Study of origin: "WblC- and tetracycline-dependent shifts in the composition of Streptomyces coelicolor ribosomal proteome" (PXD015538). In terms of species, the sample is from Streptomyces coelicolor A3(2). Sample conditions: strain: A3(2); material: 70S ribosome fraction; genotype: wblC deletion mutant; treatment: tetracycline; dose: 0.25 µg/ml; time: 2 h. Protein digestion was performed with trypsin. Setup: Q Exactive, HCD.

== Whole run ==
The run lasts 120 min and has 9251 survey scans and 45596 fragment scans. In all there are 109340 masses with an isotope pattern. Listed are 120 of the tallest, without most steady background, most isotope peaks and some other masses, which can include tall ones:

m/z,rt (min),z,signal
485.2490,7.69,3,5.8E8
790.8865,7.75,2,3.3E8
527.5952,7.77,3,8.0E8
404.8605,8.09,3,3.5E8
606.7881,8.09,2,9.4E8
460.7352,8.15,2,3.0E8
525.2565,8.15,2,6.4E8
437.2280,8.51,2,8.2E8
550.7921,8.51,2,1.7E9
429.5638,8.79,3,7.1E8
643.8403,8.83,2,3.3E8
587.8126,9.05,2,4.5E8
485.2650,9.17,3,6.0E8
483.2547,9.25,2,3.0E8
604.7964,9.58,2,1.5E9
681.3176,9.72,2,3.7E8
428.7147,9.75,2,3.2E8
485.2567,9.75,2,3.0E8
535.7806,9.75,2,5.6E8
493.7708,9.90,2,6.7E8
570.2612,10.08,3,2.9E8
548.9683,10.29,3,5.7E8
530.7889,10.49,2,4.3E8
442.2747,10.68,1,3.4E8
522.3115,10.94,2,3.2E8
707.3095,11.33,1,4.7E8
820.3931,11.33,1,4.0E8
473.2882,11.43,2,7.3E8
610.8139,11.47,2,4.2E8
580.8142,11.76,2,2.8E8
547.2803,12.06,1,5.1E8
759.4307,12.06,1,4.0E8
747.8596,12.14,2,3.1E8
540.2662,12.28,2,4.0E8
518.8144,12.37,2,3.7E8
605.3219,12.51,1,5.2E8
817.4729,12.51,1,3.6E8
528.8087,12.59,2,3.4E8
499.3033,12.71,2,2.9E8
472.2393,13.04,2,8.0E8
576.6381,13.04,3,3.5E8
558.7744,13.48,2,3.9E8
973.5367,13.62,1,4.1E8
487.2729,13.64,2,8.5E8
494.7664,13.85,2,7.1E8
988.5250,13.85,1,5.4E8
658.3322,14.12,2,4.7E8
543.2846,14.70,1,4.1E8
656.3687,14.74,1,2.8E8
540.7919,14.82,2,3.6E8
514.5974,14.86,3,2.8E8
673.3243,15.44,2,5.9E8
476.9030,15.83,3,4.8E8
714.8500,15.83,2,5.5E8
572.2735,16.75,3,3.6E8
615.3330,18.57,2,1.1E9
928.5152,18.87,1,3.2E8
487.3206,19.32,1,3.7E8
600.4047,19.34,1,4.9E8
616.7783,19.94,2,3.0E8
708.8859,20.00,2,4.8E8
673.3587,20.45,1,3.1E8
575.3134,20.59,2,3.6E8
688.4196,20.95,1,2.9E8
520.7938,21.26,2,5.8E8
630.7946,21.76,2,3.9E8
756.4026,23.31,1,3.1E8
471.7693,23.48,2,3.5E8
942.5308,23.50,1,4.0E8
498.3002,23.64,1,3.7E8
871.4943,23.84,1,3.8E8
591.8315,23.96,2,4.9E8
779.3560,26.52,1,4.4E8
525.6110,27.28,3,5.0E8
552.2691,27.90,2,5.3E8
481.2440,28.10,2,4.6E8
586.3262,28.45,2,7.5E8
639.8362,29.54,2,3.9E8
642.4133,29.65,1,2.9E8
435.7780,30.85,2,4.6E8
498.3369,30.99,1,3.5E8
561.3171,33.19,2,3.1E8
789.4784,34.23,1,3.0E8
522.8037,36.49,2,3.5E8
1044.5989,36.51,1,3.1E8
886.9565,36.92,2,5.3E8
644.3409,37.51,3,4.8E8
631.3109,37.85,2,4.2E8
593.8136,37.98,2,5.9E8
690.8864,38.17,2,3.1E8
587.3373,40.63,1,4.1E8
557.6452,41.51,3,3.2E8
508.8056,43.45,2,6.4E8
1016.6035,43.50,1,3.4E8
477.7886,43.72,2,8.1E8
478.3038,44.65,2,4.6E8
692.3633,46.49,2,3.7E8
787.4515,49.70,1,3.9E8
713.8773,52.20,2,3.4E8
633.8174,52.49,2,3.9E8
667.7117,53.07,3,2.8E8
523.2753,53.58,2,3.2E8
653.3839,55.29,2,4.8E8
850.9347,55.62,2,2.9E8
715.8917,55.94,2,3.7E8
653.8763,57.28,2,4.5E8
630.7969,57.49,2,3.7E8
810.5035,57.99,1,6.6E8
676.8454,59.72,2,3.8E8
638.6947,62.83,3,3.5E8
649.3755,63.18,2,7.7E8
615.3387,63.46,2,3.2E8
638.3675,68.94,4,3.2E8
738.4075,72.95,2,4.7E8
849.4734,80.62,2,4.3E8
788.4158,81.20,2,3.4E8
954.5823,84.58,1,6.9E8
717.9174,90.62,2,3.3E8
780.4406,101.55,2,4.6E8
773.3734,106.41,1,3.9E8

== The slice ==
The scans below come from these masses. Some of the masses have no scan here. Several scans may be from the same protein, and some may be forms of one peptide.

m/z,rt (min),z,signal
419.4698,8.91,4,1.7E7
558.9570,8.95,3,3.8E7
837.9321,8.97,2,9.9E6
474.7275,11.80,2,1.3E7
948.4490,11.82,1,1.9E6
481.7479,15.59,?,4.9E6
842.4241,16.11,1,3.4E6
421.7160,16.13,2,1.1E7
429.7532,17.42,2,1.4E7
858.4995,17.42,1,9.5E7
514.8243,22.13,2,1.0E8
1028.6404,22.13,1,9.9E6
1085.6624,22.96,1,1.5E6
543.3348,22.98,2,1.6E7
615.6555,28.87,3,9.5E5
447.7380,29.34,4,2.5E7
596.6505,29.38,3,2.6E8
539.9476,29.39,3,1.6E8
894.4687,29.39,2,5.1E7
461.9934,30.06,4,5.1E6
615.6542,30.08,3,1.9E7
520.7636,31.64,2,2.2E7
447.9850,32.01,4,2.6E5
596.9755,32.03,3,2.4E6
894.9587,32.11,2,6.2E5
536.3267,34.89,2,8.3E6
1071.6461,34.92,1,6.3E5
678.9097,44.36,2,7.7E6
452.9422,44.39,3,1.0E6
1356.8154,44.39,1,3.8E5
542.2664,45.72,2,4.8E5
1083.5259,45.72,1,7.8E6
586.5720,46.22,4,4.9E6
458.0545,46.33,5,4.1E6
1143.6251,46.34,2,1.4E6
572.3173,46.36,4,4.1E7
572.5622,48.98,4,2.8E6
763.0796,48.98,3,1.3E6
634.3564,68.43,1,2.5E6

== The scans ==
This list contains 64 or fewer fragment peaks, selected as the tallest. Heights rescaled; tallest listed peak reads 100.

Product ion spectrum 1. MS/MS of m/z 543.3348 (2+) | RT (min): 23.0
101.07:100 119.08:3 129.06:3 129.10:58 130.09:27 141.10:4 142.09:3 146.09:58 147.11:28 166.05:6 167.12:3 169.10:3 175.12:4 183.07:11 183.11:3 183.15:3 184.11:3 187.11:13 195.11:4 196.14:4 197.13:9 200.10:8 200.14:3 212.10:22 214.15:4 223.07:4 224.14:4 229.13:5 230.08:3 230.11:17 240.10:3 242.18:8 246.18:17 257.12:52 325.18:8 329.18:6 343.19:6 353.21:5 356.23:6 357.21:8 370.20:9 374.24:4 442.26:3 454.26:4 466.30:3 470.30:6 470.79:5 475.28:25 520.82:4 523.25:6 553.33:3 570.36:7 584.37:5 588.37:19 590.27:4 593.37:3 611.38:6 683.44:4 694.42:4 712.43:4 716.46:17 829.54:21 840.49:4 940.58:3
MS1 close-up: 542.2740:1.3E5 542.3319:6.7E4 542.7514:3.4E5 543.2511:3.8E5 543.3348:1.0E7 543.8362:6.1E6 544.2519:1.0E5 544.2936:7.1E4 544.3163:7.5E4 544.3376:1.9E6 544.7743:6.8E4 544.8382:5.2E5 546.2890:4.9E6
Assignments: 147.11 y1 +K, 246.18 y2 +V, 374.24 y3 +Q, 475.28 y4 +T, 588.37 y5 +I, 716.46 y6 +K, 829.54 y7 +L, 129.06 b1 +[+57.0215]-A, 257.12 b2 +Q, 370.20 b3 +L, 611.38 b5 +KI, 712.43 b6 +T, 840.49 b7 +Q, 129.10 y1-18, 130.09 y1-17, 356.23 y3-18, 357.21 y3-17, 570.36 y5-18, 940.58 y8-17, 470.30 y8-18^2, 470.79 y8-17^2, 240.10 b2-17, 593.37 b5-18, 694.42 b6-18, 101.07 a1, 229.13 a2, 212.10 int. TQ-18, 230.11 int. TQ, 242.18 int. LK, 325.18 int. ITQ-18, 329.18 int. TQV, 343.19 int. ITQ, 442.26 int. ITQV
Proposed peptide: [+57.0215]-AQLKITQVK, 0.90

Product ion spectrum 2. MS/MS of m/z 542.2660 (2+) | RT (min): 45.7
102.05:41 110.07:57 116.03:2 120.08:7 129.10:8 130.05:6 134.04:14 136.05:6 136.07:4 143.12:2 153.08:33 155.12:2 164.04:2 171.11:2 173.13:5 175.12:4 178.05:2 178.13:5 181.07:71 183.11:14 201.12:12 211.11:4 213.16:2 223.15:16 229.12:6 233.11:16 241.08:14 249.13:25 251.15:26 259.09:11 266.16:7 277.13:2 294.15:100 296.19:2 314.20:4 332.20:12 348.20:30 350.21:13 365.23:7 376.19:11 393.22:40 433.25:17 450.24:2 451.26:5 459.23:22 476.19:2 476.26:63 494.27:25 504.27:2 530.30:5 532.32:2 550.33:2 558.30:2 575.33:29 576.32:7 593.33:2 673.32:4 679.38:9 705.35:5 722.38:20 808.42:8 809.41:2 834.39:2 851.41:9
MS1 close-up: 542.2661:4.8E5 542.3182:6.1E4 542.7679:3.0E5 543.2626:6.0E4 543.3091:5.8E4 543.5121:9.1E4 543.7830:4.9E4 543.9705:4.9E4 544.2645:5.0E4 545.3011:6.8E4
Assignments: 134.04 y1 +D, 233.11 y2 +V, 181.07 b1 +[+43.0058]-H, 294.15 b2 +L, 393.22 b3 +V, 494.27 b4 +T, 593.33 b5 +V, 722.38 b6 +E, 851.41 b7 +E, 116.03 y1-18, 476.26 b4-18, 575.33 b5-18, 153.08 a1, 266.16 a2, 365.23 a3, 173.13 int. VT-28, 183.11 int. VT-18, 201.12 int. VT, 211.11 int. VE-18, 213.16 int. LV, 229.12 int. VE, 241.08 int. EE-18, 259.09 int. EE, 296.19 int. LVT-18, 314.20 int. LVT, 102.05 imm E, 110.07 imm H
Proposed peptide: [+43.0058]-HLVTVEEVD, 0.90

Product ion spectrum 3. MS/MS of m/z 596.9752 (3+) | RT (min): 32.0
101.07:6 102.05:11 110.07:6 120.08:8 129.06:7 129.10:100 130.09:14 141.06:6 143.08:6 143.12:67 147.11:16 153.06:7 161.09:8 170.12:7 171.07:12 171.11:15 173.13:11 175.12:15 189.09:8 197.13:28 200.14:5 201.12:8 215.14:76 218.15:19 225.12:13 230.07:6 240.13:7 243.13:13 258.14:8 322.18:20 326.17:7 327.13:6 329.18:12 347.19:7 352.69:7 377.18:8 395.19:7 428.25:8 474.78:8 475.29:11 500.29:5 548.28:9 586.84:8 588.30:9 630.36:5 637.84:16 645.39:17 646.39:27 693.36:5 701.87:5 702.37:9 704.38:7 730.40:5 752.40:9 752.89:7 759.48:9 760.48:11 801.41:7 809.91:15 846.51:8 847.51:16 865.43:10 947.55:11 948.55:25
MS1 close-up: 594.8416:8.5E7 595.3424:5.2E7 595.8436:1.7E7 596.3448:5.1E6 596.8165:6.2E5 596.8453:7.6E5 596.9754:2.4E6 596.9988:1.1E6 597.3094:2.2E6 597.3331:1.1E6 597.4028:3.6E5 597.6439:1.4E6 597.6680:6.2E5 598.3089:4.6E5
Assignments: 175.12 y1 +R, 322.18 y2 +F, 548.28 y4 +PE, 704.38 y5 +R, 352.69 y5^2, 588.30 y9^2, 637.84 y10^2 +V, 701.87 y11^2 +Q, 752.40 y12^2 +T, 809.91 y13^2 +N[+0.9840], 171.11 b2 +GI, 693.36 y11-17^2, 143.12 a2, 258.14 a3, 329.18 int. TQV, 428.25 int. TQVV, 101.07 imm Q, 102.05 imm E, 120.08 imm F, 702.37 y11^2 iso1
Proposed peptide: GIN[+0.9840]TQVVKEDRPEFR, 0.90; else GINTQ[+0.9840]VVKEDRPEFR, 0.10

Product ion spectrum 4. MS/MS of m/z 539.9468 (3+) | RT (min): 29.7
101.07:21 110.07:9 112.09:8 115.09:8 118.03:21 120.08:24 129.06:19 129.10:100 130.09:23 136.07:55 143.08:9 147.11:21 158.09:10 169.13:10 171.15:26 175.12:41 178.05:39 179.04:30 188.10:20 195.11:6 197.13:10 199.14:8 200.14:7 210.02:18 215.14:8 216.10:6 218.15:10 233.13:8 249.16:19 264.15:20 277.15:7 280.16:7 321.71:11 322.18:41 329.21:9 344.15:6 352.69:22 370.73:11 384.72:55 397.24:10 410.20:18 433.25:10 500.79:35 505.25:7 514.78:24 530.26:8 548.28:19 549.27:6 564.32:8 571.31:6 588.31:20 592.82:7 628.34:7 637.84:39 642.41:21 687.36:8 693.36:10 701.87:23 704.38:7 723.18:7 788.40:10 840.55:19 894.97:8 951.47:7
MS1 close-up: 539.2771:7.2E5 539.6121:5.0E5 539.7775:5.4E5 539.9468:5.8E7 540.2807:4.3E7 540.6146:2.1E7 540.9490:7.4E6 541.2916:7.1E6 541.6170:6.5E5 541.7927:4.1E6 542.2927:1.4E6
Against scan 3, the neutral mass is about 171.09 Da lighter. Shared peaks include that scan's y1, y2, y4, y5, y5^2, y9^2, y10^2 and y11^2.
Assignments: 175.12 y1 +R, 322.18 y2 +F, 548.28 y4 +PE, 704.38 y5 +R, 352.69 y5^2, 410.20 y6^2 +D, 588.31 y9^2 +VKE, 637.84 y10^2 +V, 701.87 y11^2 +Q, 216.10 b2 +NT, 344.15 b3 +Q, 158.09 y1-17, 687.36 y5-17, 693.36 y11-17^2, 188.10 a2, 101.07 imm Q, 112.09 imm R-17, 120.08 imm F
Proposed peptide: NTQVVKEDRPEFR, 0.99

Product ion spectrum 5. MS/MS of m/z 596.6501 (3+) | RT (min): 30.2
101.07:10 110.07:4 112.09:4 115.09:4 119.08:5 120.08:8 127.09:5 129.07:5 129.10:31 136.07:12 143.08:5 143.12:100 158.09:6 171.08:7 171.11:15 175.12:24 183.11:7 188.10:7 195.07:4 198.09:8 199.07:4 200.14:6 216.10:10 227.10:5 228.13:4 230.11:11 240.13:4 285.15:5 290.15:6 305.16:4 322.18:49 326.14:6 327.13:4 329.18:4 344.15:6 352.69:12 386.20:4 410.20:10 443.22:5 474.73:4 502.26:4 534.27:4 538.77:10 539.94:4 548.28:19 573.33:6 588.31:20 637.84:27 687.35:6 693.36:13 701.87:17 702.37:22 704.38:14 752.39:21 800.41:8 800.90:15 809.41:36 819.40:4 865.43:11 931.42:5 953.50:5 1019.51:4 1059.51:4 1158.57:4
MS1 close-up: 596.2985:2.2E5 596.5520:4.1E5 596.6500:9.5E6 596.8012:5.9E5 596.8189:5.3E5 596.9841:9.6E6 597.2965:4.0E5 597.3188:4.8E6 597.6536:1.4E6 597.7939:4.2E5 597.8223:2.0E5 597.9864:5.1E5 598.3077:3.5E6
Compared with scan 3, this peptide measures about 0.98 Da lighter. The peaks in common include scan 3's y2, y4, y5, y5^2, y9^2, y10^2, y11^2 and y12^2. Moved by the same mass, divided by the ion's charge: that scan's y13^2 to 809.41.
Assignments: 175.12 y1 +R, 322.18 y2 +F, 548.28 y4 +PE, 704.38 y5 +R, 352.69 y5^2, 819.40 y6 +D, 410.20 y6^2, 474.73 y7^2 +E, 538.77 y8^2 +K, 588.31 y9^2 +V, 637.84 y10^2 +V, 701.87 y11^2 +Q, 752.39 y12^2 +T, 809.41 y13^2 +N, 539.94 y13^3, 171.11 b2 +GI, 285.15 b3 +N, 386.20 b4 +T, 158.09 y1-17, 305.16 y2-17, 687.35 y5-17, 931.42 y7-17, 1059.51 y8-17, 1158.57 y9-17, 693.36 y11-17^2, 800.41 y13-18^2, 800.90 y13-17^2, 534.27 b10-17^2, 143.12 a2, 188.10 int. NT-28, 198.09 int. NT-18, 200.14 int. IN-28, 216.10 int. NT, 227.10 int. PE, 228.13 int. IN, 230.11 int. TQ, 326.14 int. NTQ-18, 329.18 int. INT, 344.15 int. NTQ, 443.22 int. NTQV, 101.07 imm Q, 112.09 imm R-17, 120.08 imm F, 702.37 y11^2 iso1
Proposed peptide: GINTQVVKEDRPEFR, 0.99

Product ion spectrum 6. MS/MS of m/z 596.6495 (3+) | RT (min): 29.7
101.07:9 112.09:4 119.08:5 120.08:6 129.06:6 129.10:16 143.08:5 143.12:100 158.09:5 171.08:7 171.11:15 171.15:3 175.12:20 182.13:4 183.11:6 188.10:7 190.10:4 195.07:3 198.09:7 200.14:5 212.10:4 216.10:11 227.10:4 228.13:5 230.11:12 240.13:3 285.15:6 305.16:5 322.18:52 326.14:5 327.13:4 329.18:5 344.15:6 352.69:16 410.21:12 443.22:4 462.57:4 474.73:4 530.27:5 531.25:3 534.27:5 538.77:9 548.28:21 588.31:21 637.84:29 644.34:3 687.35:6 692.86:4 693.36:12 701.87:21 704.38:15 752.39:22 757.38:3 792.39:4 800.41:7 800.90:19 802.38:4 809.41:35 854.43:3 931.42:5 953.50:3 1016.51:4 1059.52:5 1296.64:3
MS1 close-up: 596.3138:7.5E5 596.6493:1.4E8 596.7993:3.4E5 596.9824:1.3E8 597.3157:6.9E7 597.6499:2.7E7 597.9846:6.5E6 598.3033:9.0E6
The same precursor as scan 5. Shared peaks include scan 5's y6^2, y7^2, y8^2, y9^2, y10^2, y11^2, y12^2 and y13^2.
Assignments: 175.12 y1 +R, 322.18 y2 +F, 548.28 y4 +PE, 704.38 y5 +R, 352.69 y5^2, 410.21 y6^2 +D, 474.73 y7^2 +E, 538.77 y8^2 +K, 588.31 y9^2 +V, 637.84 y10^2 +V, 701.87 y11^2 +Q, 752.39 y12^2 +T, 809.41 y13^2 +N, 171.11 b2 +GI, 285.15 b3 +N, 158.09 y1-17, 305.16 y2-17, 530.27 y4-18, 531.25 y4-17, 687.35 y5-17, 802.38 y6-17, 931.42 y7-17, 1059.52 y8-17, 692.86 y11-18^2, 693.36 y11-17^2, 800.41 y13-18^2, 800.90 y13-17^2, 534.27 b10-17^2, 143.12 a2, 188.10 int. NT-28, 198.09 int. NT-18, 200.14 int. IN-28, 212.10 int. TQ-18, 216.10 int. NT, 227.10 int. PE, 228.13 int. IN, 230.11 int. TQ, 326.14 int. NTQ-18, 329.18 int. INT, 344.15 int. NTQ, 443.22 int. NTQV, 101.07 imm Q, 112.09 imm R-17, 120.08 imm F
Proposed peptide: GINTQVVKEDRPEFR, 0.99

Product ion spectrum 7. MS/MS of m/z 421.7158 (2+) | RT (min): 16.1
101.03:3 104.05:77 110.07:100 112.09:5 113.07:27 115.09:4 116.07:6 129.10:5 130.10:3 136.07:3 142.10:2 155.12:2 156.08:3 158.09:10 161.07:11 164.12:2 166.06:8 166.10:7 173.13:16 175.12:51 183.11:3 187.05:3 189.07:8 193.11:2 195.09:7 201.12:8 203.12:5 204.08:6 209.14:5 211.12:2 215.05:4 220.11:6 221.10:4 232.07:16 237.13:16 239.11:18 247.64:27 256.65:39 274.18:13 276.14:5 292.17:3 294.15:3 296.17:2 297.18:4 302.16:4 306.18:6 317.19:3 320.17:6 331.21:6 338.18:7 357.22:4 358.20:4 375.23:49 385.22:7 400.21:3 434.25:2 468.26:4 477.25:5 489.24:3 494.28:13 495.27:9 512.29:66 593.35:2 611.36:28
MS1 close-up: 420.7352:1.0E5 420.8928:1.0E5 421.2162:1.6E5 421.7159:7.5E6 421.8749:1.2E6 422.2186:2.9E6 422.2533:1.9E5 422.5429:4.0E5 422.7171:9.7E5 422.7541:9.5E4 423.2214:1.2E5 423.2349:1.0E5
Assignments: 175.12 y1 +R, 274.18 y2 +V, 375.23 y3 +T, 512.29 y4 +H, 256.65 y4^2, 611.36 y5 +V, 306.18 y5^2, 101.03 b1 +[+43.0058]-G, 232.07 b2 +M, 158.09 y1-17, 357.22 y3-18, 358.20 y3-17, 494.28 y4-18, 495.27 y4-17, 247.64 y4-18^2, 593.35 y5-18, 297.18 y5-18^2, 204.08 a2, 173.13 int. TV-28, 183.11 int. TV-18, 201.12 int. TV, 209.14 int. VH-28, 211.12 int. HT-28, 221.10 int. HT-18, 237.13 int. VH, 239.11 int. HT, 320.17 int. VHT-18, 338.18 int. VHT, 104.05 imm M, 110.07 imm H, 112.09 imm R-17
Proposed peptide: [+43.0058]-GMVHTVR, 0.85

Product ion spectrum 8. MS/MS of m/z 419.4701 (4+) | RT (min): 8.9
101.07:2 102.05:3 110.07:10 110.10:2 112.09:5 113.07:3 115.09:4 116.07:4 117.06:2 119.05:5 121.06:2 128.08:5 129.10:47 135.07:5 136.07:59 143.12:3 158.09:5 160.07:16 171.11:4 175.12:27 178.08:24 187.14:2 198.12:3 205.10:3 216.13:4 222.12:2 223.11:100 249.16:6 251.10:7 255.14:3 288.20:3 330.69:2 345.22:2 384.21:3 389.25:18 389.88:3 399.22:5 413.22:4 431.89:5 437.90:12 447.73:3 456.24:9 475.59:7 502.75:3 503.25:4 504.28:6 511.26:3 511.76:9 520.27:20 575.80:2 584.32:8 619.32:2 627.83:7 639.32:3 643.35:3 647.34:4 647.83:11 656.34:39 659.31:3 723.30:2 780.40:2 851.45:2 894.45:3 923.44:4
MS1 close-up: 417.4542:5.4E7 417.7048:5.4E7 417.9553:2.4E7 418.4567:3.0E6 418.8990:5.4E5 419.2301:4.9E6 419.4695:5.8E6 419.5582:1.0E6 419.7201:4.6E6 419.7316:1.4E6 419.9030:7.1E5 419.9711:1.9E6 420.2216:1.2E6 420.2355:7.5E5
Assignments: 175.12 y1 +R, 288.20 y2 +L, 389.25 y3 +T, 504.28 y4 +D, 330.69 y5^2 +R, 399.22 y6^2 +H, 456.24 y7^2 +N, 520.27 y8^2 +Q, 584.32 y9^2 +K, 389.88 y9^3, 627.83 y10^2 +S, 656.34 y11^2 +G, 437.90 y11^3, 475.59 y12^3 +I, 251.10 b2 +SY, 158.09 y1-17, 643.35 y5-17, 780.40 y6-17, 894.45 y7-17, 447.73 y7-17^2, 511.26 y8-18^2, 511.76 y8-17^2, 575.80 y9-17^2, 619.32 y10-17^2, 647.34 y11-18^2, 647.83 y11-17^2, 223.11 a2, 143.12 int. IG-28, 171.11 int. IG, 198.12 int. SK-18, 216.13 int. SK, 101.07 imm Q, 110.07 imm H, 112.09 imm R-17, 136.07 imm Y
Proposed peptide: SYIGSKQNHRDTLR, 0.99

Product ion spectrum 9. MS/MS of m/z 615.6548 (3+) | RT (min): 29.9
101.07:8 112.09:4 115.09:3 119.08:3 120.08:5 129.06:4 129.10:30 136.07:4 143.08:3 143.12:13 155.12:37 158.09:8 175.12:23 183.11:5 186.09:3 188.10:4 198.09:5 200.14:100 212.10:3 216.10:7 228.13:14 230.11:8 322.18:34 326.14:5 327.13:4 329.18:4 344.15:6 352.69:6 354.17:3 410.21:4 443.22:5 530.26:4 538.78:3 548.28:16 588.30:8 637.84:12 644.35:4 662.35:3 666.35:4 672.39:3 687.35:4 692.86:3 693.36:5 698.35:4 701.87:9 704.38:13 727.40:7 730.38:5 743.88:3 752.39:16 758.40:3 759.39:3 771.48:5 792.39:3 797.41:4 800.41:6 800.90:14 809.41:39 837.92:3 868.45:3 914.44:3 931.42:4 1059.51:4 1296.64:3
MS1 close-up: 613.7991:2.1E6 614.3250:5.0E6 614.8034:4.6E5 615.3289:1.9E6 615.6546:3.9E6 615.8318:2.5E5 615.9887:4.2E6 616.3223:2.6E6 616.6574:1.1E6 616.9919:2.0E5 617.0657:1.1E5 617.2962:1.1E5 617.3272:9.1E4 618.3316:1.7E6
Relative to scan 5, the neutral mass is about 57.01 Da heavier. Recurring here: scan 5's y5^2, y6^2, y8^2, y9^2, y10^2, y11^2, y12^2 and y13^2. Moved by the same mass: scan 5's b2 to 228.13, b4 to 443.22.
Assignments: 175.12 y1 +R, 322.18 y2 +F, 548.28 y4 +PE, 704.38 y5 +R, 352.69 y5^2, 410.21 y6^2 +D, 538.78 y8^2 +KE, 588.30 y9^2 +V, 637.84 y10^2 +V, 701.87 y11^2 +Q, 752.39 y12^2 +T, 809.41 y13^2 +N, 228.13 b2 +[+57.0215]-GI, 443.22 b4 +NT, 158.09 y1-17, 530.26 y4-18, 687.35 y5-17, 931.42 y7-17, 1059.51 y8-17, 692.86 y11-18^2, 693.36 y11-17^2, 743.88 y12-17^2, 800.41 y13-18^2, 800.90 y13-17^2, 200.14 a2, 188.10 int. NT-28, 198.09 int. NT-18, 212.10 int. TQ-18, 216.10 int. NT, 230.11 int. TQ, 329.18 int. INT, 101.07 imm Q, 112.09 imm R-17, 120.08 imm F
Proposed peptide: [+57.0215]-GINTQVVKEDRPEFR, 0.70

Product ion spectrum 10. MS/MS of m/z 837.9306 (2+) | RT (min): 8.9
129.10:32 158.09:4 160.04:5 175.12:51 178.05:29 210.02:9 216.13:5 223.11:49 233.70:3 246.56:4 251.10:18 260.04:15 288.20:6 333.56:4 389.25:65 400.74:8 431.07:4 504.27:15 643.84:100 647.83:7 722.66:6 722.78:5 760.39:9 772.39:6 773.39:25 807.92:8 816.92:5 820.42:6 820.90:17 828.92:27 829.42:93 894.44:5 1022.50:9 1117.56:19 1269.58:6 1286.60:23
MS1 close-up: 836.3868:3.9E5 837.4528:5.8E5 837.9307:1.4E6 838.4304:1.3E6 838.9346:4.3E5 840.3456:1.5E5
Same neutral mass as scan 8, in a different charge state and at about the same time. Shared peaks include that scan's b2, y1, y2, y3 and y4.
Assignments: 175.12 y1 +R, 288.20 y2 +L, 389.25 y3 +T, 504.27 y4 +D, 251.10 b2 +SY, 1286.60 b11, 158.09 y1-17, 894.44 y7-17, 1022.50 y8-17, 647.83 y11-17^2, 1269.58 b11-17, 223.11 a2, 828.92 prec-18^2, 829.42 prec-17^2, 216.13 int. SK
Proposed peptide: SYIGSKQNHRDTLR, 0.90

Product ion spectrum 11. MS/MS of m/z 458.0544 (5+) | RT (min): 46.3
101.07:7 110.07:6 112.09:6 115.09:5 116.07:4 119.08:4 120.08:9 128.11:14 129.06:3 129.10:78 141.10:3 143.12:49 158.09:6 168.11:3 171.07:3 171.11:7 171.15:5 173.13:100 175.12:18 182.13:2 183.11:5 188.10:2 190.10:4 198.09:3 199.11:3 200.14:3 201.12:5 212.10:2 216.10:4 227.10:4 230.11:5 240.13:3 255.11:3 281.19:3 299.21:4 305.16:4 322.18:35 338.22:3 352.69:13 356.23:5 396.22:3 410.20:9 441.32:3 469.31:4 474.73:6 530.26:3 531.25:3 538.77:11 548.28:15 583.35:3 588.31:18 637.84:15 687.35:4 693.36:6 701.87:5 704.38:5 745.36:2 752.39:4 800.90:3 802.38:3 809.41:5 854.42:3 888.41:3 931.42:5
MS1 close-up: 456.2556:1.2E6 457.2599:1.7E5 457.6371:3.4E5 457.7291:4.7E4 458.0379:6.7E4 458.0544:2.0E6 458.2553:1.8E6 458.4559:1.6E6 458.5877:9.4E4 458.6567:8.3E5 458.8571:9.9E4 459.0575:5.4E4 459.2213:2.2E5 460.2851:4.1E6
Relative to scan 5, this peptide measures about 498.31 Da heavier. The peaks in common include that scan's y6^2, y7^2, y8^2, y9^2, y10^2, y11^2, y12^2 and y13^2.
Assignments: 175.12 y1 +R, 322.18 y2 +F, 548.28 y4 +PE, 704.38 y5 +R, 352.69 y5^2, 410.20 y6^2 +D, 474.73 y7^2 +E, 538.77 y8^2 +K, 588.31 y9^2 +V, 637.84 y10^2 +V, 701.87 y11^2 +Q, 752.39 y12^2 +T, 809.41 y13^2 +N, 201.12 b2 +SL, 158.09 y1-17, 305.16 y2-17, 530.26 y4-18, 531.25 y4-17, 687.35 y5-17, 802.38 y6-17, 931.42 y7-17, 693.36 y11-17^2, 800.90 y13-17^2, 183.11 b2-18, 240.13 b3-18, 173.13 a2, 143.12 int. LG-28, 171.11 int. LG, 188.10 int. NT-28, 198.09 int. NT-18, 199.11 int. PE-28, 212.10 int. TQ-18, 216.10 int. NT, 227.10 int. PE, 230.11 int. TQ, 299.21 int. GLK, 356.23 int. GLKG, 101.07 imm Q, 112.09 imm R-17, 120.08 imm F
Proposed peptide: SLGLKGINTQVVKEDRPEFR, 0.99

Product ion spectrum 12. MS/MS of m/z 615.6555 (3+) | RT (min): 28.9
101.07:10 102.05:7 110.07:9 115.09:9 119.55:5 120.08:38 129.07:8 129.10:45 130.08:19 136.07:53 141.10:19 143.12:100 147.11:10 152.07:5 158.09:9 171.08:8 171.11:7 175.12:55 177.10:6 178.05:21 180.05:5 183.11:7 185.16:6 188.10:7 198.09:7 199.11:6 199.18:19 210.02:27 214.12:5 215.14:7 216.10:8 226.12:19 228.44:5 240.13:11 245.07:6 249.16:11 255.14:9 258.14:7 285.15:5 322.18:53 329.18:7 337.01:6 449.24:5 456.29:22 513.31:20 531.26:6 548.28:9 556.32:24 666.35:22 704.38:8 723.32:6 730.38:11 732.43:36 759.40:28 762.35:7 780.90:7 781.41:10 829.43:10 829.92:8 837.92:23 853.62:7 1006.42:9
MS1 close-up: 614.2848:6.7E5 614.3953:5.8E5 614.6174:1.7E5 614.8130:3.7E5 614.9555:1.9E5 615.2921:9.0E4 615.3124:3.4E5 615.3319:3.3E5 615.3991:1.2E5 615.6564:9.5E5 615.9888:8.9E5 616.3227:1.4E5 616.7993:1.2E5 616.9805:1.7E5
Compared with scan 5, the neutral mass is about 57.02 Da heavier. Shared peaks include scan 5's b2, b3, y1, y2, y4 and y5. Moved by the same mass, divided by the ion's charge: that scan's y10^2 to 666.35, y11^2 to 730.38, y12^2 to 780.90, y13^2 to 837.92.
Assignments: 175.12 y1 +R, 322.18 y2 +F, 226.12 y3^2 +E, 548.28 y4 +P, 704.38 y5 +R, 666.35 y10^2, 730.38 y11^2 +Q, 780.90 y12^2 +T, 837.92 y13^2 +N, 171.11 b2 +GI, 285.15 b3 +N, 158.09 y1-17, 531.26 y4-17, 143.12 a2, 329.18 int. INT, 101.07 imm Q, 102.05 imm E, 120.08 imm F
Proposed peptide: GINTQVVK[+57.0215]EDRPEFR, 0.50; else GINTQVVKED[+57.0215]RPEFR, 0.10; else GINTQVVKE[+57.0215]DRPEFR, 0.10

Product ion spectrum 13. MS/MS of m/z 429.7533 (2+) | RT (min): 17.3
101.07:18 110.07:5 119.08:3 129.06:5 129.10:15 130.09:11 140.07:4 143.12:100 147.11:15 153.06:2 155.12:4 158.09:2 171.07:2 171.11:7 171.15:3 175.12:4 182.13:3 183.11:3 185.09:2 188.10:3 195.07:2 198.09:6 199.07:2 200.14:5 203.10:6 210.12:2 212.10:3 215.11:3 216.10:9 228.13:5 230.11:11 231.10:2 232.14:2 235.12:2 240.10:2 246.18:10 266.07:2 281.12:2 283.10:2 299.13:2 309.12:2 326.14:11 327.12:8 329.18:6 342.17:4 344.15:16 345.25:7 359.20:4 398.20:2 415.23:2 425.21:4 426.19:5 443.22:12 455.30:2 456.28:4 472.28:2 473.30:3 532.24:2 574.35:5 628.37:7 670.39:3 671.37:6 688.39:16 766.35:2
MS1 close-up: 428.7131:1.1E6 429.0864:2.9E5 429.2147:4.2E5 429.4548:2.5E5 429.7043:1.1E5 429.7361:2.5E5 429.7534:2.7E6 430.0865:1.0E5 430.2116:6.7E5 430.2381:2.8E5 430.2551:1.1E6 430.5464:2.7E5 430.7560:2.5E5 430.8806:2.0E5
Assignments: 147.11 y1 +K, 246.18 y2 +V, 345.25 y3 +V, 473.30 y4 +Q, 574.35 y5 +T, 688.39 y6 +N, 171.11 b2 +GI, 129.10 y1-18, 130.09 y1-17, 455.30 y4-18, 456.28 y4-17, 670.39 y6-18, 671.37 y6-17, 143.12 a2, 188.10 int. NT-28, 198.09 int. NT-18, 200.14 int. IN-28, 212.10 int. TQ-18, 216.10 int. NT, 228.13 int. IN, 230.11 int. TQ, 326.14 int. NTQ-18, 329.18 int. INT, 344.15 int. NTQ, 443.22 int. NTQV, 101.07 imm Q
Proposed peptide: GINTQVVK, 0.99

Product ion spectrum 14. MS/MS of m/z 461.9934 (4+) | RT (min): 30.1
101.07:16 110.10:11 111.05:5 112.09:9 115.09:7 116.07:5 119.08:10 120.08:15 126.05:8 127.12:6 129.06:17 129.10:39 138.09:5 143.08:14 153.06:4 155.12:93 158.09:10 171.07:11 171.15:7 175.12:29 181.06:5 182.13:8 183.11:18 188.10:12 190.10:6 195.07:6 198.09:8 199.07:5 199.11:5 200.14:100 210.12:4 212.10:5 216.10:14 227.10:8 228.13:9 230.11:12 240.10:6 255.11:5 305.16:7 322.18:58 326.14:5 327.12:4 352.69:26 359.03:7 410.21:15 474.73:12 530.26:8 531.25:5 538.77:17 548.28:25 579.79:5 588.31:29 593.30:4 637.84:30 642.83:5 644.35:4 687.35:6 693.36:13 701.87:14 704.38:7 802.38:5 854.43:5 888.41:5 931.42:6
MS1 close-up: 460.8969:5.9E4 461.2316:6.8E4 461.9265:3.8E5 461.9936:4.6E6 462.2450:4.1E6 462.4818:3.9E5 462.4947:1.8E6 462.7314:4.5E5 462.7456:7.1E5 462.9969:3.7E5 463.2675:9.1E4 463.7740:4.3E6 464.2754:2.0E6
Compared with scan 5, the neutral mass is about 57.02 Da heavier. Recurring here: scan 5's y5, y5^2, y6^2, y7^2, y8^2, y9^2, y10^2 and y11^2. Moved by the same mass: that scan's b2 to 228.13.
Assignments: 175.12 y1 +R, 322.18 y2 +F, 548.28 y4 +PE, 704.38 y5 +R, 352.69 y5^2, 410.21 y6^2 +D, 474.73 y7^2 +E, 538.77 y8^2 +K, 588.31 y9^2 +V, 637.84 y10^2 +V, 701.87 y11^2 +Q, 228.13 b2 +[+57.0215]-GI, 158.09 y1-17, 305.16 y2-17, 531.25 y4-17, 687.35 y5-17, 802.38 y6-17, 931.42 y7-17, 530.26 y8-17^2, 579.79 y9-17^2, 693.36 y11-17^2, 210.12 b2-18, 200.14 a2, 188.10 int. NT-28, 198.09 int. NT-18, 199.11 int. PE-28, 212.10 int. TQ-18, 216.10 int. NT, 227.10 int. PE, 230.11 int. TQ, 101.07 imm Q, 112.09 imm R-17, 120.08 imm F
Proposed peptide: [+57.0215]-GINTQVVKEDRPEFR, 0.70

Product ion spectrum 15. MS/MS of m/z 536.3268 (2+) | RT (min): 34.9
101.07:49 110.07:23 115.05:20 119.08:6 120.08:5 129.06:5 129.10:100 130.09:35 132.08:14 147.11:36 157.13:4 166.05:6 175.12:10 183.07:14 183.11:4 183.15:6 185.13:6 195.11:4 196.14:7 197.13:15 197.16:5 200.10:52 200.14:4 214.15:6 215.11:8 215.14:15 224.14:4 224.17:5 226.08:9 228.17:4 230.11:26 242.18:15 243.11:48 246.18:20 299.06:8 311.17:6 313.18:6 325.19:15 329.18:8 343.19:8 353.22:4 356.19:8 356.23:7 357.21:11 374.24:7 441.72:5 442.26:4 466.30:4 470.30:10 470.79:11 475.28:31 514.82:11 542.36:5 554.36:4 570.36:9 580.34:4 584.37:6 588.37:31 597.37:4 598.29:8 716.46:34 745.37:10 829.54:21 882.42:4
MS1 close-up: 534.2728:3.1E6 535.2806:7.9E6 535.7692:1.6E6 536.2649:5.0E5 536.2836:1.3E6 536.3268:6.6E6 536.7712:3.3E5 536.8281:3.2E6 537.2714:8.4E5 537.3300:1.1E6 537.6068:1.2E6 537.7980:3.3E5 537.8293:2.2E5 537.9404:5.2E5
Against scan 1, the neutral mass is about 14.02 Da lighter. Recurring here: scan 1's y1, y2, y3, y4, y5, y6 and y7. Shifted by that mass: scan 1's b1 to 115.05, b2 to 243.11, b3 to 356.19, b5 to 597.37.
Assignments: 147.11 y1 +K, 246.18 y2 +V, 374.24 y3 +Q, 475.28 y4 +T, 588.37 y5 +I, 716.46 y6 +K, 829.54 y7 +L, 115.05 b1 +[+43.0058]-A, 243.11 b2 +Q, 356.19 b3 +L, 597.37 b5 +KI, 129.10 y1-18, 130.09 y1-17, 228.17 y2-18, 356.23 y3-18, 357.21 y3-17, 570.36 y5-18, 470.30 y8-18^2, 470.79 y8-17^2, 226.08 b2-17, 580.34 b5-17, 215.11 a2, 311.17 int. TQV-18, 325.19 int. ITQ-18, 329.18 int. TQV, 343.19 int. ITQ, 442.26 int. ITQV, 101.07 imm Q
Proposed peptide: [+43.0058]-AQLKITQVK, 0.90

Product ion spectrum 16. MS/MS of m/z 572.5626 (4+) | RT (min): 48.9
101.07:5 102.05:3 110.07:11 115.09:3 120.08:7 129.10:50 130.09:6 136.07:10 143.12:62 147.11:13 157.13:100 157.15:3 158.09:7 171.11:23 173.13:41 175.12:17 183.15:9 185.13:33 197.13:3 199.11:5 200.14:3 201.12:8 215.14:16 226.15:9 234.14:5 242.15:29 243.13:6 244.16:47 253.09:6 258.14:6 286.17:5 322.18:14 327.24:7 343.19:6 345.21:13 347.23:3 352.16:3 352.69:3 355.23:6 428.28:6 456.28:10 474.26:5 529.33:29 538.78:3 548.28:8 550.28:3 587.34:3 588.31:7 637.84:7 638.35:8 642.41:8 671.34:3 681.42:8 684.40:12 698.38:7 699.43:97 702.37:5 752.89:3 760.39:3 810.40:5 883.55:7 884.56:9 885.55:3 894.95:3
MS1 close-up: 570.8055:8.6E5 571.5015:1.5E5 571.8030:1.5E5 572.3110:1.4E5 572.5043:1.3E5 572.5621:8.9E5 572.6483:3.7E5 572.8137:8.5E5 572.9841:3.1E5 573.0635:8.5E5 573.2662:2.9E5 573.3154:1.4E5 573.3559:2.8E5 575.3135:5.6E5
Compared with scan 11, the neutral mass is about 0.99 Da heavier. The peaks in common include scan 11's b2, y1, y2, y4, y5^2, y8^2, y9^2 and y10^2. Moved by the same mass, divided by the ion's charge: that scan's y11^2 to 702.37, y12^2 to 752.89.
Assignments: 175.12 y1 +R, 322.18 y2 +F, 548.28 y4 +PE, 352.69 y5^2 +R, 538.78 y8^2 +KED, 588.31 y9^2 +V, 637.84 y10^2 +V, 702.37 y11^2 +Q[+0.9840], 752.89 y12^2 +T, 894.95 y15^2 +GIN, 201.12 b2 +SL, 258.14 b3 +G, 158.09 y1-17, 173.13 a2, 102.05 imm E, 120.08 imm F, 638.35 y10^2 iso1
Proposed peptide: SLGLKGINTQ[+0.9840]VVKEDRPEFR, 0.95

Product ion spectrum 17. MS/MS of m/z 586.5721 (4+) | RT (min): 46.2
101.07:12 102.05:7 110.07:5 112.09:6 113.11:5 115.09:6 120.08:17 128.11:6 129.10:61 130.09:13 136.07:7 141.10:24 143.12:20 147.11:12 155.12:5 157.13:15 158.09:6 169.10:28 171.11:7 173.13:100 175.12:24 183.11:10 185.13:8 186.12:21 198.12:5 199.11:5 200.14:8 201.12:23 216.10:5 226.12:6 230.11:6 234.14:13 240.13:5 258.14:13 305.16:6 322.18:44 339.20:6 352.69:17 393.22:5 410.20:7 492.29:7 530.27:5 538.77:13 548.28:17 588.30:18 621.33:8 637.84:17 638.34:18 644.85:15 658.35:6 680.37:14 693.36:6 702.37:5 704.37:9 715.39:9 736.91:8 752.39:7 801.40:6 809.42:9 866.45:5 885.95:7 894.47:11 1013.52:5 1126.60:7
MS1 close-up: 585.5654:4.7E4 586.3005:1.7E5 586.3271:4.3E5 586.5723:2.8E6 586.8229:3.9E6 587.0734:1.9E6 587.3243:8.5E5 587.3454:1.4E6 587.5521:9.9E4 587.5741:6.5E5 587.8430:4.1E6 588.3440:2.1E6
Against scan 11, this peptide measures about 57.02 Da heavier. The peaks in common include that scan's y5, y5^2, y6^2, y8^2, y9^2, y10^2, y12^2 and y13^2.
Assignments: 175.12 y1 +R, 322.18 y2 +F, 226.12 y3^2 +E, 548.28 y4 +P, 704.37 y5 +R, 352.69 y5^2, 410.20 y6^2 +D, 538.77 y8^2 +KE, 588.30 y9^2 +V, 637.84 y10^2 +V, 752.39 y12^2 +TQ, 809.42 y13^2 +N, 894.47 y15^2 +GI, 658.35 y16^3 +K[+57.0215], 201.12 b2 +SL, 258.14 b3 +G, 158.09 y1-17, 305.16 y2-17, 530.27 y4-18, 801.40 y6-18, 693.36 y11-17^2, 885.95 y15-17^2, 183.11 b2-18, 240.13 b3-18, 173.13 a2, 143.12 int. LG-28, 171.11 int. LG, 216.10 int. NT, 230.11 int. TQ, 101.07 imm Q, 102.05 imm E, 112.09 imm R-17, 120.08 imm F, 638.34 y10^2 iso1
Proposed peptide: SLGLK[+57.0215]GINTQVVKEDRPEFR, 0.60; else [+57.0215]-SLGLKGINTQVVKEDRPEFR, 0.10

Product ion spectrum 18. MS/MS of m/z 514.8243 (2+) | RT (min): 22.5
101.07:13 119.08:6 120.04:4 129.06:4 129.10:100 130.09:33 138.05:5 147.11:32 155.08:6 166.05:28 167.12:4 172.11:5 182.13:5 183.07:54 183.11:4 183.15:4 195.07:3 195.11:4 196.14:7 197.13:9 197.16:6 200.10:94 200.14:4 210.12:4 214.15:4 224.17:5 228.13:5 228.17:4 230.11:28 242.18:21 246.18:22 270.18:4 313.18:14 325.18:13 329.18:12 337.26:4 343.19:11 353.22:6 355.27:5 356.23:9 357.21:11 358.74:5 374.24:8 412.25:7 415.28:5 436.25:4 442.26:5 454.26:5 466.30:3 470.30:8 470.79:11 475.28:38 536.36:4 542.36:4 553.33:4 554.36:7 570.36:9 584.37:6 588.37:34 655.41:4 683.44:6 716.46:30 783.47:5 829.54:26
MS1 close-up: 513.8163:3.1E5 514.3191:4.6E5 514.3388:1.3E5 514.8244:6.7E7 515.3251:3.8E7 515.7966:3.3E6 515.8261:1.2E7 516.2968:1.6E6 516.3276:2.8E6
Relative to scan 1, the neutral mass is about 57.02 Da lighter. Recurring here: that scan's y1, y2, y3, y4, y5, y6 and y7. Shifted by that mass: scan 1's b2 to 200.10, b3 to 313.18, b5 to 554.36, b6 to 655.41, b7 to 783.47.
Assignments: 147.11 y1 +K, 246.18 y2 +V, 374.24 y3 +Q, 475.28 y4 +T, 588.37 y5 +I, 716.46 y6 +K, 358.74 y6^2, 829.54 y7 +L, 415.28 y7^2, 200.10 b2 +AQ, 313.18 b3 +L, 554.36 b5 +KI, 655.41 b6 +T, 783.47 b7 +Q, 129.10 y1-18, 130.09 y1-17, 228.17 y2-18, 356.23 y3-18, 357.21 y3-17, 570.36 y5-18, 470.30 y8-18^2, 470.79 y8-17^2, 183.07 b2-17, 536.36 b5-18, 172.11 a2, 200.14 int. QV-28, 228.13 int. QV, 230.11 int. TQ, 242.18 int. LK, 325.18 int. ITQ-18, 329.18 int. TQV, 343.19 int. ITQ, 355.27 int. LKI, 442.26 int. ITQV, 101.07 imm Q
Proposed peptide: AQLKITQVK, 0.99

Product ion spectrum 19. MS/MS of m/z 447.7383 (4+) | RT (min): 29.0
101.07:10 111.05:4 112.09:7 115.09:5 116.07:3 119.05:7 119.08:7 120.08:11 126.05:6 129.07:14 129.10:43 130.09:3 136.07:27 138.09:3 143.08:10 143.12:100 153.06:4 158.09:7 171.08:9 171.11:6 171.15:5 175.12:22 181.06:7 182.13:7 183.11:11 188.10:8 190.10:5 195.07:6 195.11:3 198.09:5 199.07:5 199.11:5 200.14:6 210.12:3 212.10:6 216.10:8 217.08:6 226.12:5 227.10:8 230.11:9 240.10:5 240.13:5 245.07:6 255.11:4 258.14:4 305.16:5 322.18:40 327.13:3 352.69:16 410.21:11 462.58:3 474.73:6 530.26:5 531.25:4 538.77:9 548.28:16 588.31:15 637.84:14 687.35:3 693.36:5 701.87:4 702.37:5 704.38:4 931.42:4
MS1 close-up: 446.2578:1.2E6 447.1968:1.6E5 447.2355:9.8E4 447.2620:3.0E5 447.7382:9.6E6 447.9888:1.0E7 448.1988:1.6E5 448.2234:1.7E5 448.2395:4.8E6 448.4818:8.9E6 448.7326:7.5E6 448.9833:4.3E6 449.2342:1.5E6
The same neutral mass as scan 6, at another charge. Recurring here: that scan's y5, y5^2, y6^2, y7^2, y8^2, y9^2, y10^2 and y11^2.
Assignments: 175.12 y1 +R, 322.18 y2 +F, 226.12 y3^2 +E, 548.28 y4 +P, 704.38 y5 +R, 352.69 y5^2, 410.21 y6^2 +D, 474.73 y7^2 +E, 538.77 y8^2 +K, 588.31 y9^2 +V, 637.84 y10^2 +V, 701.87 y11^2 +Q, 171.11 b2 +GI, 158.09 y1-17, 305.16 y2-17, 530.26 y4-18, 531.25 y4-17, 687.35 y5-17, 931.42 y7-17, 693.36 y11-17^2, 143.12 a2, 188.10 int. NT-28, 198.09 int. NT-18, 199.11 int. PE-28, 212.10 int. TQ-18, 216.10 int. NT, 217.08 int. ED-28, 227.10 int. PE, 230.11 int. TQ, 240.13 int. KE-18, 245.07 int. ED, 258.14 int. KE, 101.07 imm Q, 112.09 imm R-17, 120.08 imm F, 702.37 y11^2 iso1
Proposed peptide: GINTQVVKEDRPEFR, 0.99

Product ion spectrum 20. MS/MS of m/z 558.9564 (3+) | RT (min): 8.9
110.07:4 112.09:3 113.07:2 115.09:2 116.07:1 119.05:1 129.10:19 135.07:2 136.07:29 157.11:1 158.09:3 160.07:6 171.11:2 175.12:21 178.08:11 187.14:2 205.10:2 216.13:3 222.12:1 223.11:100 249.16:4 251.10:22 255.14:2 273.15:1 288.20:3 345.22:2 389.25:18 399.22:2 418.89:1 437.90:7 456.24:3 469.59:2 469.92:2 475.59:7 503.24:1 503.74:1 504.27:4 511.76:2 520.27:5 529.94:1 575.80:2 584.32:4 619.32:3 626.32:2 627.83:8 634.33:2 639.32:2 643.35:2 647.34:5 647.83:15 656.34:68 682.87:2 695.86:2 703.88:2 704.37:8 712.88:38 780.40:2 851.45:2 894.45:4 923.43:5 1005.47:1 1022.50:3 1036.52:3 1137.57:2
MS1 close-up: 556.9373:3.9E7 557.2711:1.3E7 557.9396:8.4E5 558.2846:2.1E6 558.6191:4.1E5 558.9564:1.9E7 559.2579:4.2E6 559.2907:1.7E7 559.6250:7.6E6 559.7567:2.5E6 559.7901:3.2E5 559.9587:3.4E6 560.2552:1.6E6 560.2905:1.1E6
Same neutral mass as scan 10, at another charge and at about the same time. Shared peaks include that scan's b2, y1, y2, y3 and y4.
Assignments: 175.12 y1 +R, 288.20 y2 +L, 389.25 y3 +T, 504.27 y4 +D, 399.22 y6^2 +HR, 456.24 y7^2 +N, 520.27 y8^2 +Q, 584.32 y9^2 +K, 627.83 y10^2 +S, 656.34 y11^2 +G, 437.90 y11^3, 712.88 y12^2 +I, 475.59 y12^3, 529.94 y13^3 +Y, 251.10 b2 +SY, 157.11 y1-18, 158.09 y1-17, 643.35 y5-17, 780.40 y6-17, 894.45 y7-17, 1022.50 y8-17, 511.76 y8-17^2, 575.80 y9-17^2, 619.32 y10-17^2, 647.34 y11-18^2, 647.83 y11-17^2, 703.88 y12-18^2, 704.37 y12-17^2, 223.11 a2, 171.11 int. IG, 216.13 int. SK, 255.14 int. GSK-18, 273.15 int. GSK, 110.07 imm H, 112.09 imm R-17, 136.07 imm Y
Proposed peptide: SYIGSKQNHRDTLR, 0.99

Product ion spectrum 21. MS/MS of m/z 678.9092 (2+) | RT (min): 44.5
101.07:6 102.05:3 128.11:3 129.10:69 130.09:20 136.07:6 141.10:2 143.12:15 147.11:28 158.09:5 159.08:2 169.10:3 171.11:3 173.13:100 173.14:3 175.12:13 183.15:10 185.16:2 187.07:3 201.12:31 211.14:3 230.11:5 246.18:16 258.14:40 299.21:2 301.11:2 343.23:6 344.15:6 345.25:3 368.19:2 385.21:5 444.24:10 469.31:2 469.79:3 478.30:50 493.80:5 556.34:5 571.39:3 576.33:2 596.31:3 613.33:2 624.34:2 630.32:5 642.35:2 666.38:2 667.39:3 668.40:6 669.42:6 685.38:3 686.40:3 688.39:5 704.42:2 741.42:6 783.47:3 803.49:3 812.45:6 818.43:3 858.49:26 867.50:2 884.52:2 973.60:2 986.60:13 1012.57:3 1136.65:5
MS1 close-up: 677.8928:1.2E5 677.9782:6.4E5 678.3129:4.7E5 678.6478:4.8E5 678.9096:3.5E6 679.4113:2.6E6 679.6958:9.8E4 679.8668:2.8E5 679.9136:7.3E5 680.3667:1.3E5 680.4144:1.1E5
Relative to scan 13, this peptide measures about 498.31 Da heavier. Shared peaks include scan 13's y1, y2, y3 and y6. Shifted by that mass: scan 13's b2 to 669.42 (b7 here).
Assignments: 147.11 y1 +K, 246.18 y2 +V, 345.25 y3 +V, 688.39 y6 +NTQ, 858.49 y8 +GI, 986.60 y9 +K, 493.80 y9^2, 201.12 b2 +SL, 258.14 b3 +G, 556.34 b6 +LKG, 669.42 b7 +I, 783.47 b8 +N, 884.52 b9 +T, 1012.57 b10 +Q, 129.10 y1-18, 130.09 y1-17, 173.13 a2, 143.12 int. LG-28, 171.11 int. LG, 230.11 int. TQ, 299.21 int. GLK, 344.15 int. NTQ, 101.07 imm Q
Proposed peptide: SLGLKGINTQVVK, 0.99

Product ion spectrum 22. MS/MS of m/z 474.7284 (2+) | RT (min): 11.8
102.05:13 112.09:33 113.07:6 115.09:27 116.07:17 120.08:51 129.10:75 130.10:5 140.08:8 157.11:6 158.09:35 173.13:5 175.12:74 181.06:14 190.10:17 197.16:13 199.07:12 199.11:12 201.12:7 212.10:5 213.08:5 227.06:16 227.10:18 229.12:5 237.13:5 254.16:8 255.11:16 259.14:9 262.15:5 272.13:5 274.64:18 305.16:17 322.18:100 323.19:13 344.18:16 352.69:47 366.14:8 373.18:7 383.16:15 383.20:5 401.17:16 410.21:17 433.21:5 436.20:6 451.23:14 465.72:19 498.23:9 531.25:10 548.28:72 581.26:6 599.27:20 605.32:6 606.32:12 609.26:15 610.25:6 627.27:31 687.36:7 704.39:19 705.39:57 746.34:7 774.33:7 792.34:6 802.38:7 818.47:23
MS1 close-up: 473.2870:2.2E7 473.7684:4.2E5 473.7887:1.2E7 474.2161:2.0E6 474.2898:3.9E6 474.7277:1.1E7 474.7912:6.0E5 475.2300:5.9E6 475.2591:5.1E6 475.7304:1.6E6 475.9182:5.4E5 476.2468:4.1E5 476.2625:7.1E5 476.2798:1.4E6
Relative to scan 4, this peptide measures about 669.38 Da lighter. Shared peaks include scan 4's y1, y2, y4, y5^2 and y6^2.
Assignments: 175.12 y1 +R, 322.18 y2 +F, 451.23 y3 +E, 548.28 y4 +P, 274.64 y4^2, 352.69 y5^2 +R, 410.21 y6^2 +D, 401.17 b3 +EDR, 498.23 b4 +P, 627.27 b5 +E, 774.33 b6 +F, 157.11 y1-18, 158.09 y1-17, 305.16 y2-17, 433.21 y3-18, 531.25 y4-17, 687.36 y5-17, 344.18 y5-17^2, 802.38 y6-17, 227.06 b2-18, 383.16 b3-18, 609.26 b5-18, 102.05 a1, 373.18 a3, 599.27 a5, 746.34 a6, 465.72 prec-18^2, 199.11 int. PE-28, 227.10 int. PE, 254.16 int. RP, 272.13 int. DR, 383.20 int. RPE, 112.09 imm R-17, 120.08 imm F
Proposed peptide: EDRPEFR, 0.99

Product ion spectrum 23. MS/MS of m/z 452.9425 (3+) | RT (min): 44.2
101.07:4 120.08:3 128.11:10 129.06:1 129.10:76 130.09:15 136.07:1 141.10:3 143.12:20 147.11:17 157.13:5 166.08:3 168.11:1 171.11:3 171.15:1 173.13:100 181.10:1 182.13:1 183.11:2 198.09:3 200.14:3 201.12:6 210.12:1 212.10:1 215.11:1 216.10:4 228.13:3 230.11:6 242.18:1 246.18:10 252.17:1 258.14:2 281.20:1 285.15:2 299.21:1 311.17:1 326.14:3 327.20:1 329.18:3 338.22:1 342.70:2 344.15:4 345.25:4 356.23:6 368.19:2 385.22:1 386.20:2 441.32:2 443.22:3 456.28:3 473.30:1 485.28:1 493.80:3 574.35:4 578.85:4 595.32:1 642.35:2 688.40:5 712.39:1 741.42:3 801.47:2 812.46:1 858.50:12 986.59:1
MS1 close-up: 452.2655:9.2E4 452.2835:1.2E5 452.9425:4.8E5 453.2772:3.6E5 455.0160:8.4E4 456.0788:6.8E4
Same neutral mass as scan 21, in a different charge state and at about the same time. Shared peaks include scan 21's b3, y1, y2, y3, y6, y8, y9 and y9^2.
Assignments: 147.11 y1 +K, 246.18 y2 +V, 345.25 y3 +V, 173.13 y3^2, 473.30 y4 +Q, 574.35 y5 +T, 688.40 y6 +N, 801.47 y7 +I, 858.50 y8 +G, 986.59 y9 +K, 493.80 y9^2, 578.85 y11^2 +GL, 201.12 b2 +SL, 258.14 b3 +G, 129.10 y1-18, 130.09 y1-17, 456.28 y4-17, 485.28 y9-17^2, 183.11 b2-18, 143.12 int. LG-28, 171.11 int. LG, 198.09 int. NT-18, 200.14 int. IN-28, 212.10 int. TQ-18, 216.10 int. NT, 228.13 int. IN, 230.11 int. TQ, 242.18 int. LK, 285.15 int. GIN, 299.21 int. GLK, 311.17 int. INT-18, 326.14 int. NTQ-18, 327.20 int. QVV, 329.18 int. INT, 344.15 int. NTQ, 356.23 int. GLKG, 386.20 int. GINT, 443.22 int. NTQV, 101.07 imm Q
Proposed peptide: SLGLKGINTQVVK, 0.99

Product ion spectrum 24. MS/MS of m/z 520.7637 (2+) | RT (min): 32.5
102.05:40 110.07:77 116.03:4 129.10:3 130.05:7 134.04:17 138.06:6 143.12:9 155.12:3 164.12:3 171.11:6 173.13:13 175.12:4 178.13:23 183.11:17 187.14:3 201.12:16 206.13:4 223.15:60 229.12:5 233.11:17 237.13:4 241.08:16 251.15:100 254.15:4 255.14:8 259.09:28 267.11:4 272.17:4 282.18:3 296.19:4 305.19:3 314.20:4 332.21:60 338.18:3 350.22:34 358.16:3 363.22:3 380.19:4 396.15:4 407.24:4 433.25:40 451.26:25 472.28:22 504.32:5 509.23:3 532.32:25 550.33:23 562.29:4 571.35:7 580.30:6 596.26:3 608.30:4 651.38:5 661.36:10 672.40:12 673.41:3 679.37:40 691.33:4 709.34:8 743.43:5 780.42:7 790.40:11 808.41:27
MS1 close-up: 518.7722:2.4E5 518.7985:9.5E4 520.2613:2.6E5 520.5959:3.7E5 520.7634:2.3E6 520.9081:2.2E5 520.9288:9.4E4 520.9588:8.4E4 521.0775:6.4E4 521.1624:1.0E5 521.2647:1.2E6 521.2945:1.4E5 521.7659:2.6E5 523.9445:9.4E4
Against scan 2, this peptide measures about 43.00 Da lighter. Recurring here: scan 2's y1 and y2. Shifted by that mass: that scan's b2 to 251.15, b3 to 350.22, b4 to 451.26, b5 to 550.33, b6 to 679.37.
Assignments: 134.04 y1 +D, 233.11 y2 +V, 251.15 b2 +HL, 350.22 b3 +V, 451.26 b4 +T, 550.33 b5 +V, 679.37 b6 +E, 808.41 b7 +E, 116.03 y1-18, 332.21 b3-18, 433.25 b4-18, 532.32 b5-18, 661.36 b6-18, 790.40 b7-18, 223.15 a2, 651.38 a6, 780.42 a7, 173.13 int. VT-28, 183.11 int. VT-18, 201.12 int. VT, 229.12 int. VE, 241.08 int. EE-18, 259.09 int. EE, 358.16 int. VEE, 102.05 imm E, 110.07 imm H
Proposed peptide: HLVTVEEVD, 0.99

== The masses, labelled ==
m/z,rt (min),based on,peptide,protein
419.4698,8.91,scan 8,SYIGSKQNHRDTLR,rpmD
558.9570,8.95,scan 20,SYIGSKQNHRDTLR,rpmD
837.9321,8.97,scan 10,SYIGSKQNHRDTLR,rpmD
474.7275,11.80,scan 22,EDRPEFR,rpmD
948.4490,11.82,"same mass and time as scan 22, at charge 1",EDRPEFR,rpmD
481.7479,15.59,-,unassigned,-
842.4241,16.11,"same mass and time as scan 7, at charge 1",[+43.0058]-GMVHTVR,rpmD
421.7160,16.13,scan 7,[+43.0058]-GMVHTVR,rpmD
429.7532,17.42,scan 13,GINTQVVK,rpmD
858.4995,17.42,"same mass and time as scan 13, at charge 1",GINTQVVK,rpmD
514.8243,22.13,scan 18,AQLKITQVK,rpmD
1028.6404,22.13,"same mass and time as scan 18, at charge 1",AQLKITQVK,rpmD
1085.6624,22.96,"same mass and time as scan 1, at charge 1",[+57.0215]-AQLKITQVK,rpmD
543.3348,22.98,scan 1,[+57.0215]-AQLKITQVK,rpmD
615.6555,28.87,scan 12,GINTQVVK[+57.0215]EDRPEFR (uncertain),"rpmD, if the peptide is right"
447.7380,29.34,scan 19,GINTQVVKEDRPEFR,rpmD
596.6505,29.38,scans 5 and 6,GINTQVVKEDRPEFR,rpmD
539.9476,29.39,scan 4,NTQVVKEDRPEFR,rpmD
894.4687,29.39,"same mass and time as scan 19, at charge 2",GINTQVVKEDRPEFR,rpmD
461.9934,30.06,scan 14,[+57.0215]-GINTQVVKEDRPEFR (uncertain),"rpmD, if the peptide is right"
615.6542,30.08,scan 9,[+57.0215]-GINTQVVKEDRPEFR (uncertain),"rpmD, if the peptide is right"
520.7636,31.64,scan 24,HLVTVEEVD,rpmD
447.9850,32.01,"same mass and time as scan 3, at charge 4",GIN[+0.9840]TQVVKEDRPEFR (site uncertain),rpmD
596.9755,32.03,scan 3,GIN[+0.9840]TQVVKEDRPEFR (site uncertain),rpmD
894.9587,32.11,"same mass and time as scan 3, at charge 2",GIN[+0.9840]TQVVKEDRPEFR (site uncertain),rpmD
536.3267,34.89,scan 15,[+43.0058]-AQLKITQVK,rpmD
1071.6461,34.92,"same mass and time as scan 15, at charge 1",[+43.0058]-AQLKITQVK,rpmD
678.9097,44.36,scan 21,SLGLKGINTQVVK,rpmD
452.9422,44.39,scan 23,SLGLKGINTQVVK,rpmD
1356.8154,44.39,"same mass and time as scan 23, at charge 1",SLGLKGINTQVVK,rpmD
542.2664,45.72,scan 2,[+43.0058]-HLVTVEEVD,rpmD
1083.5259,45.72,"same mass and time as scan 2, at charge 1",[+43.0058]-HLVTVEEVD,rpmD
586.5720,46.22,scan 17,SLGLK[+57.0215]GINTQVVKEDRPEFR (uncertain),"rpmD, if the peptide is right"
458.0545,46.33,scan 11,SLGLKGINTQVVKEDRPEFR,rpmD
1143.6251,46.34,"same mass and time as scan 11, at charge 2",SLGLKGINTQVVKEDRPEFR,rpmD
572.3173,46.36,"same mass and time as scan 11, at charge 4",SLGLKGINTQVVKEDRPEFR,rpmD
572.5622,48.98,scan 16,SLGLKGINTQ[+0.9840]VVKEDRPEFR,rpmD
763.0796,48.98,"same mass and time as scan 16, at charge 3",SLGLKGINTQ[+0.9840]VVKEDRPEFR,rpmD
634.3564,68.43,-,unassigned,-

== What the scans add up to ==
- Scans 1, 2, 3, 4, 5, 6, 7, 8, 10, 11, 13, 15, 16, 18, 19, 20, 21, 22, 23 and 24: 10 peptides of Large ribosomal subunit protein uL30 (rpmD, P46789). These scans cover residues 2-60 of its 60 residues. Scans 9, 12, 14 and 17 may belong here too.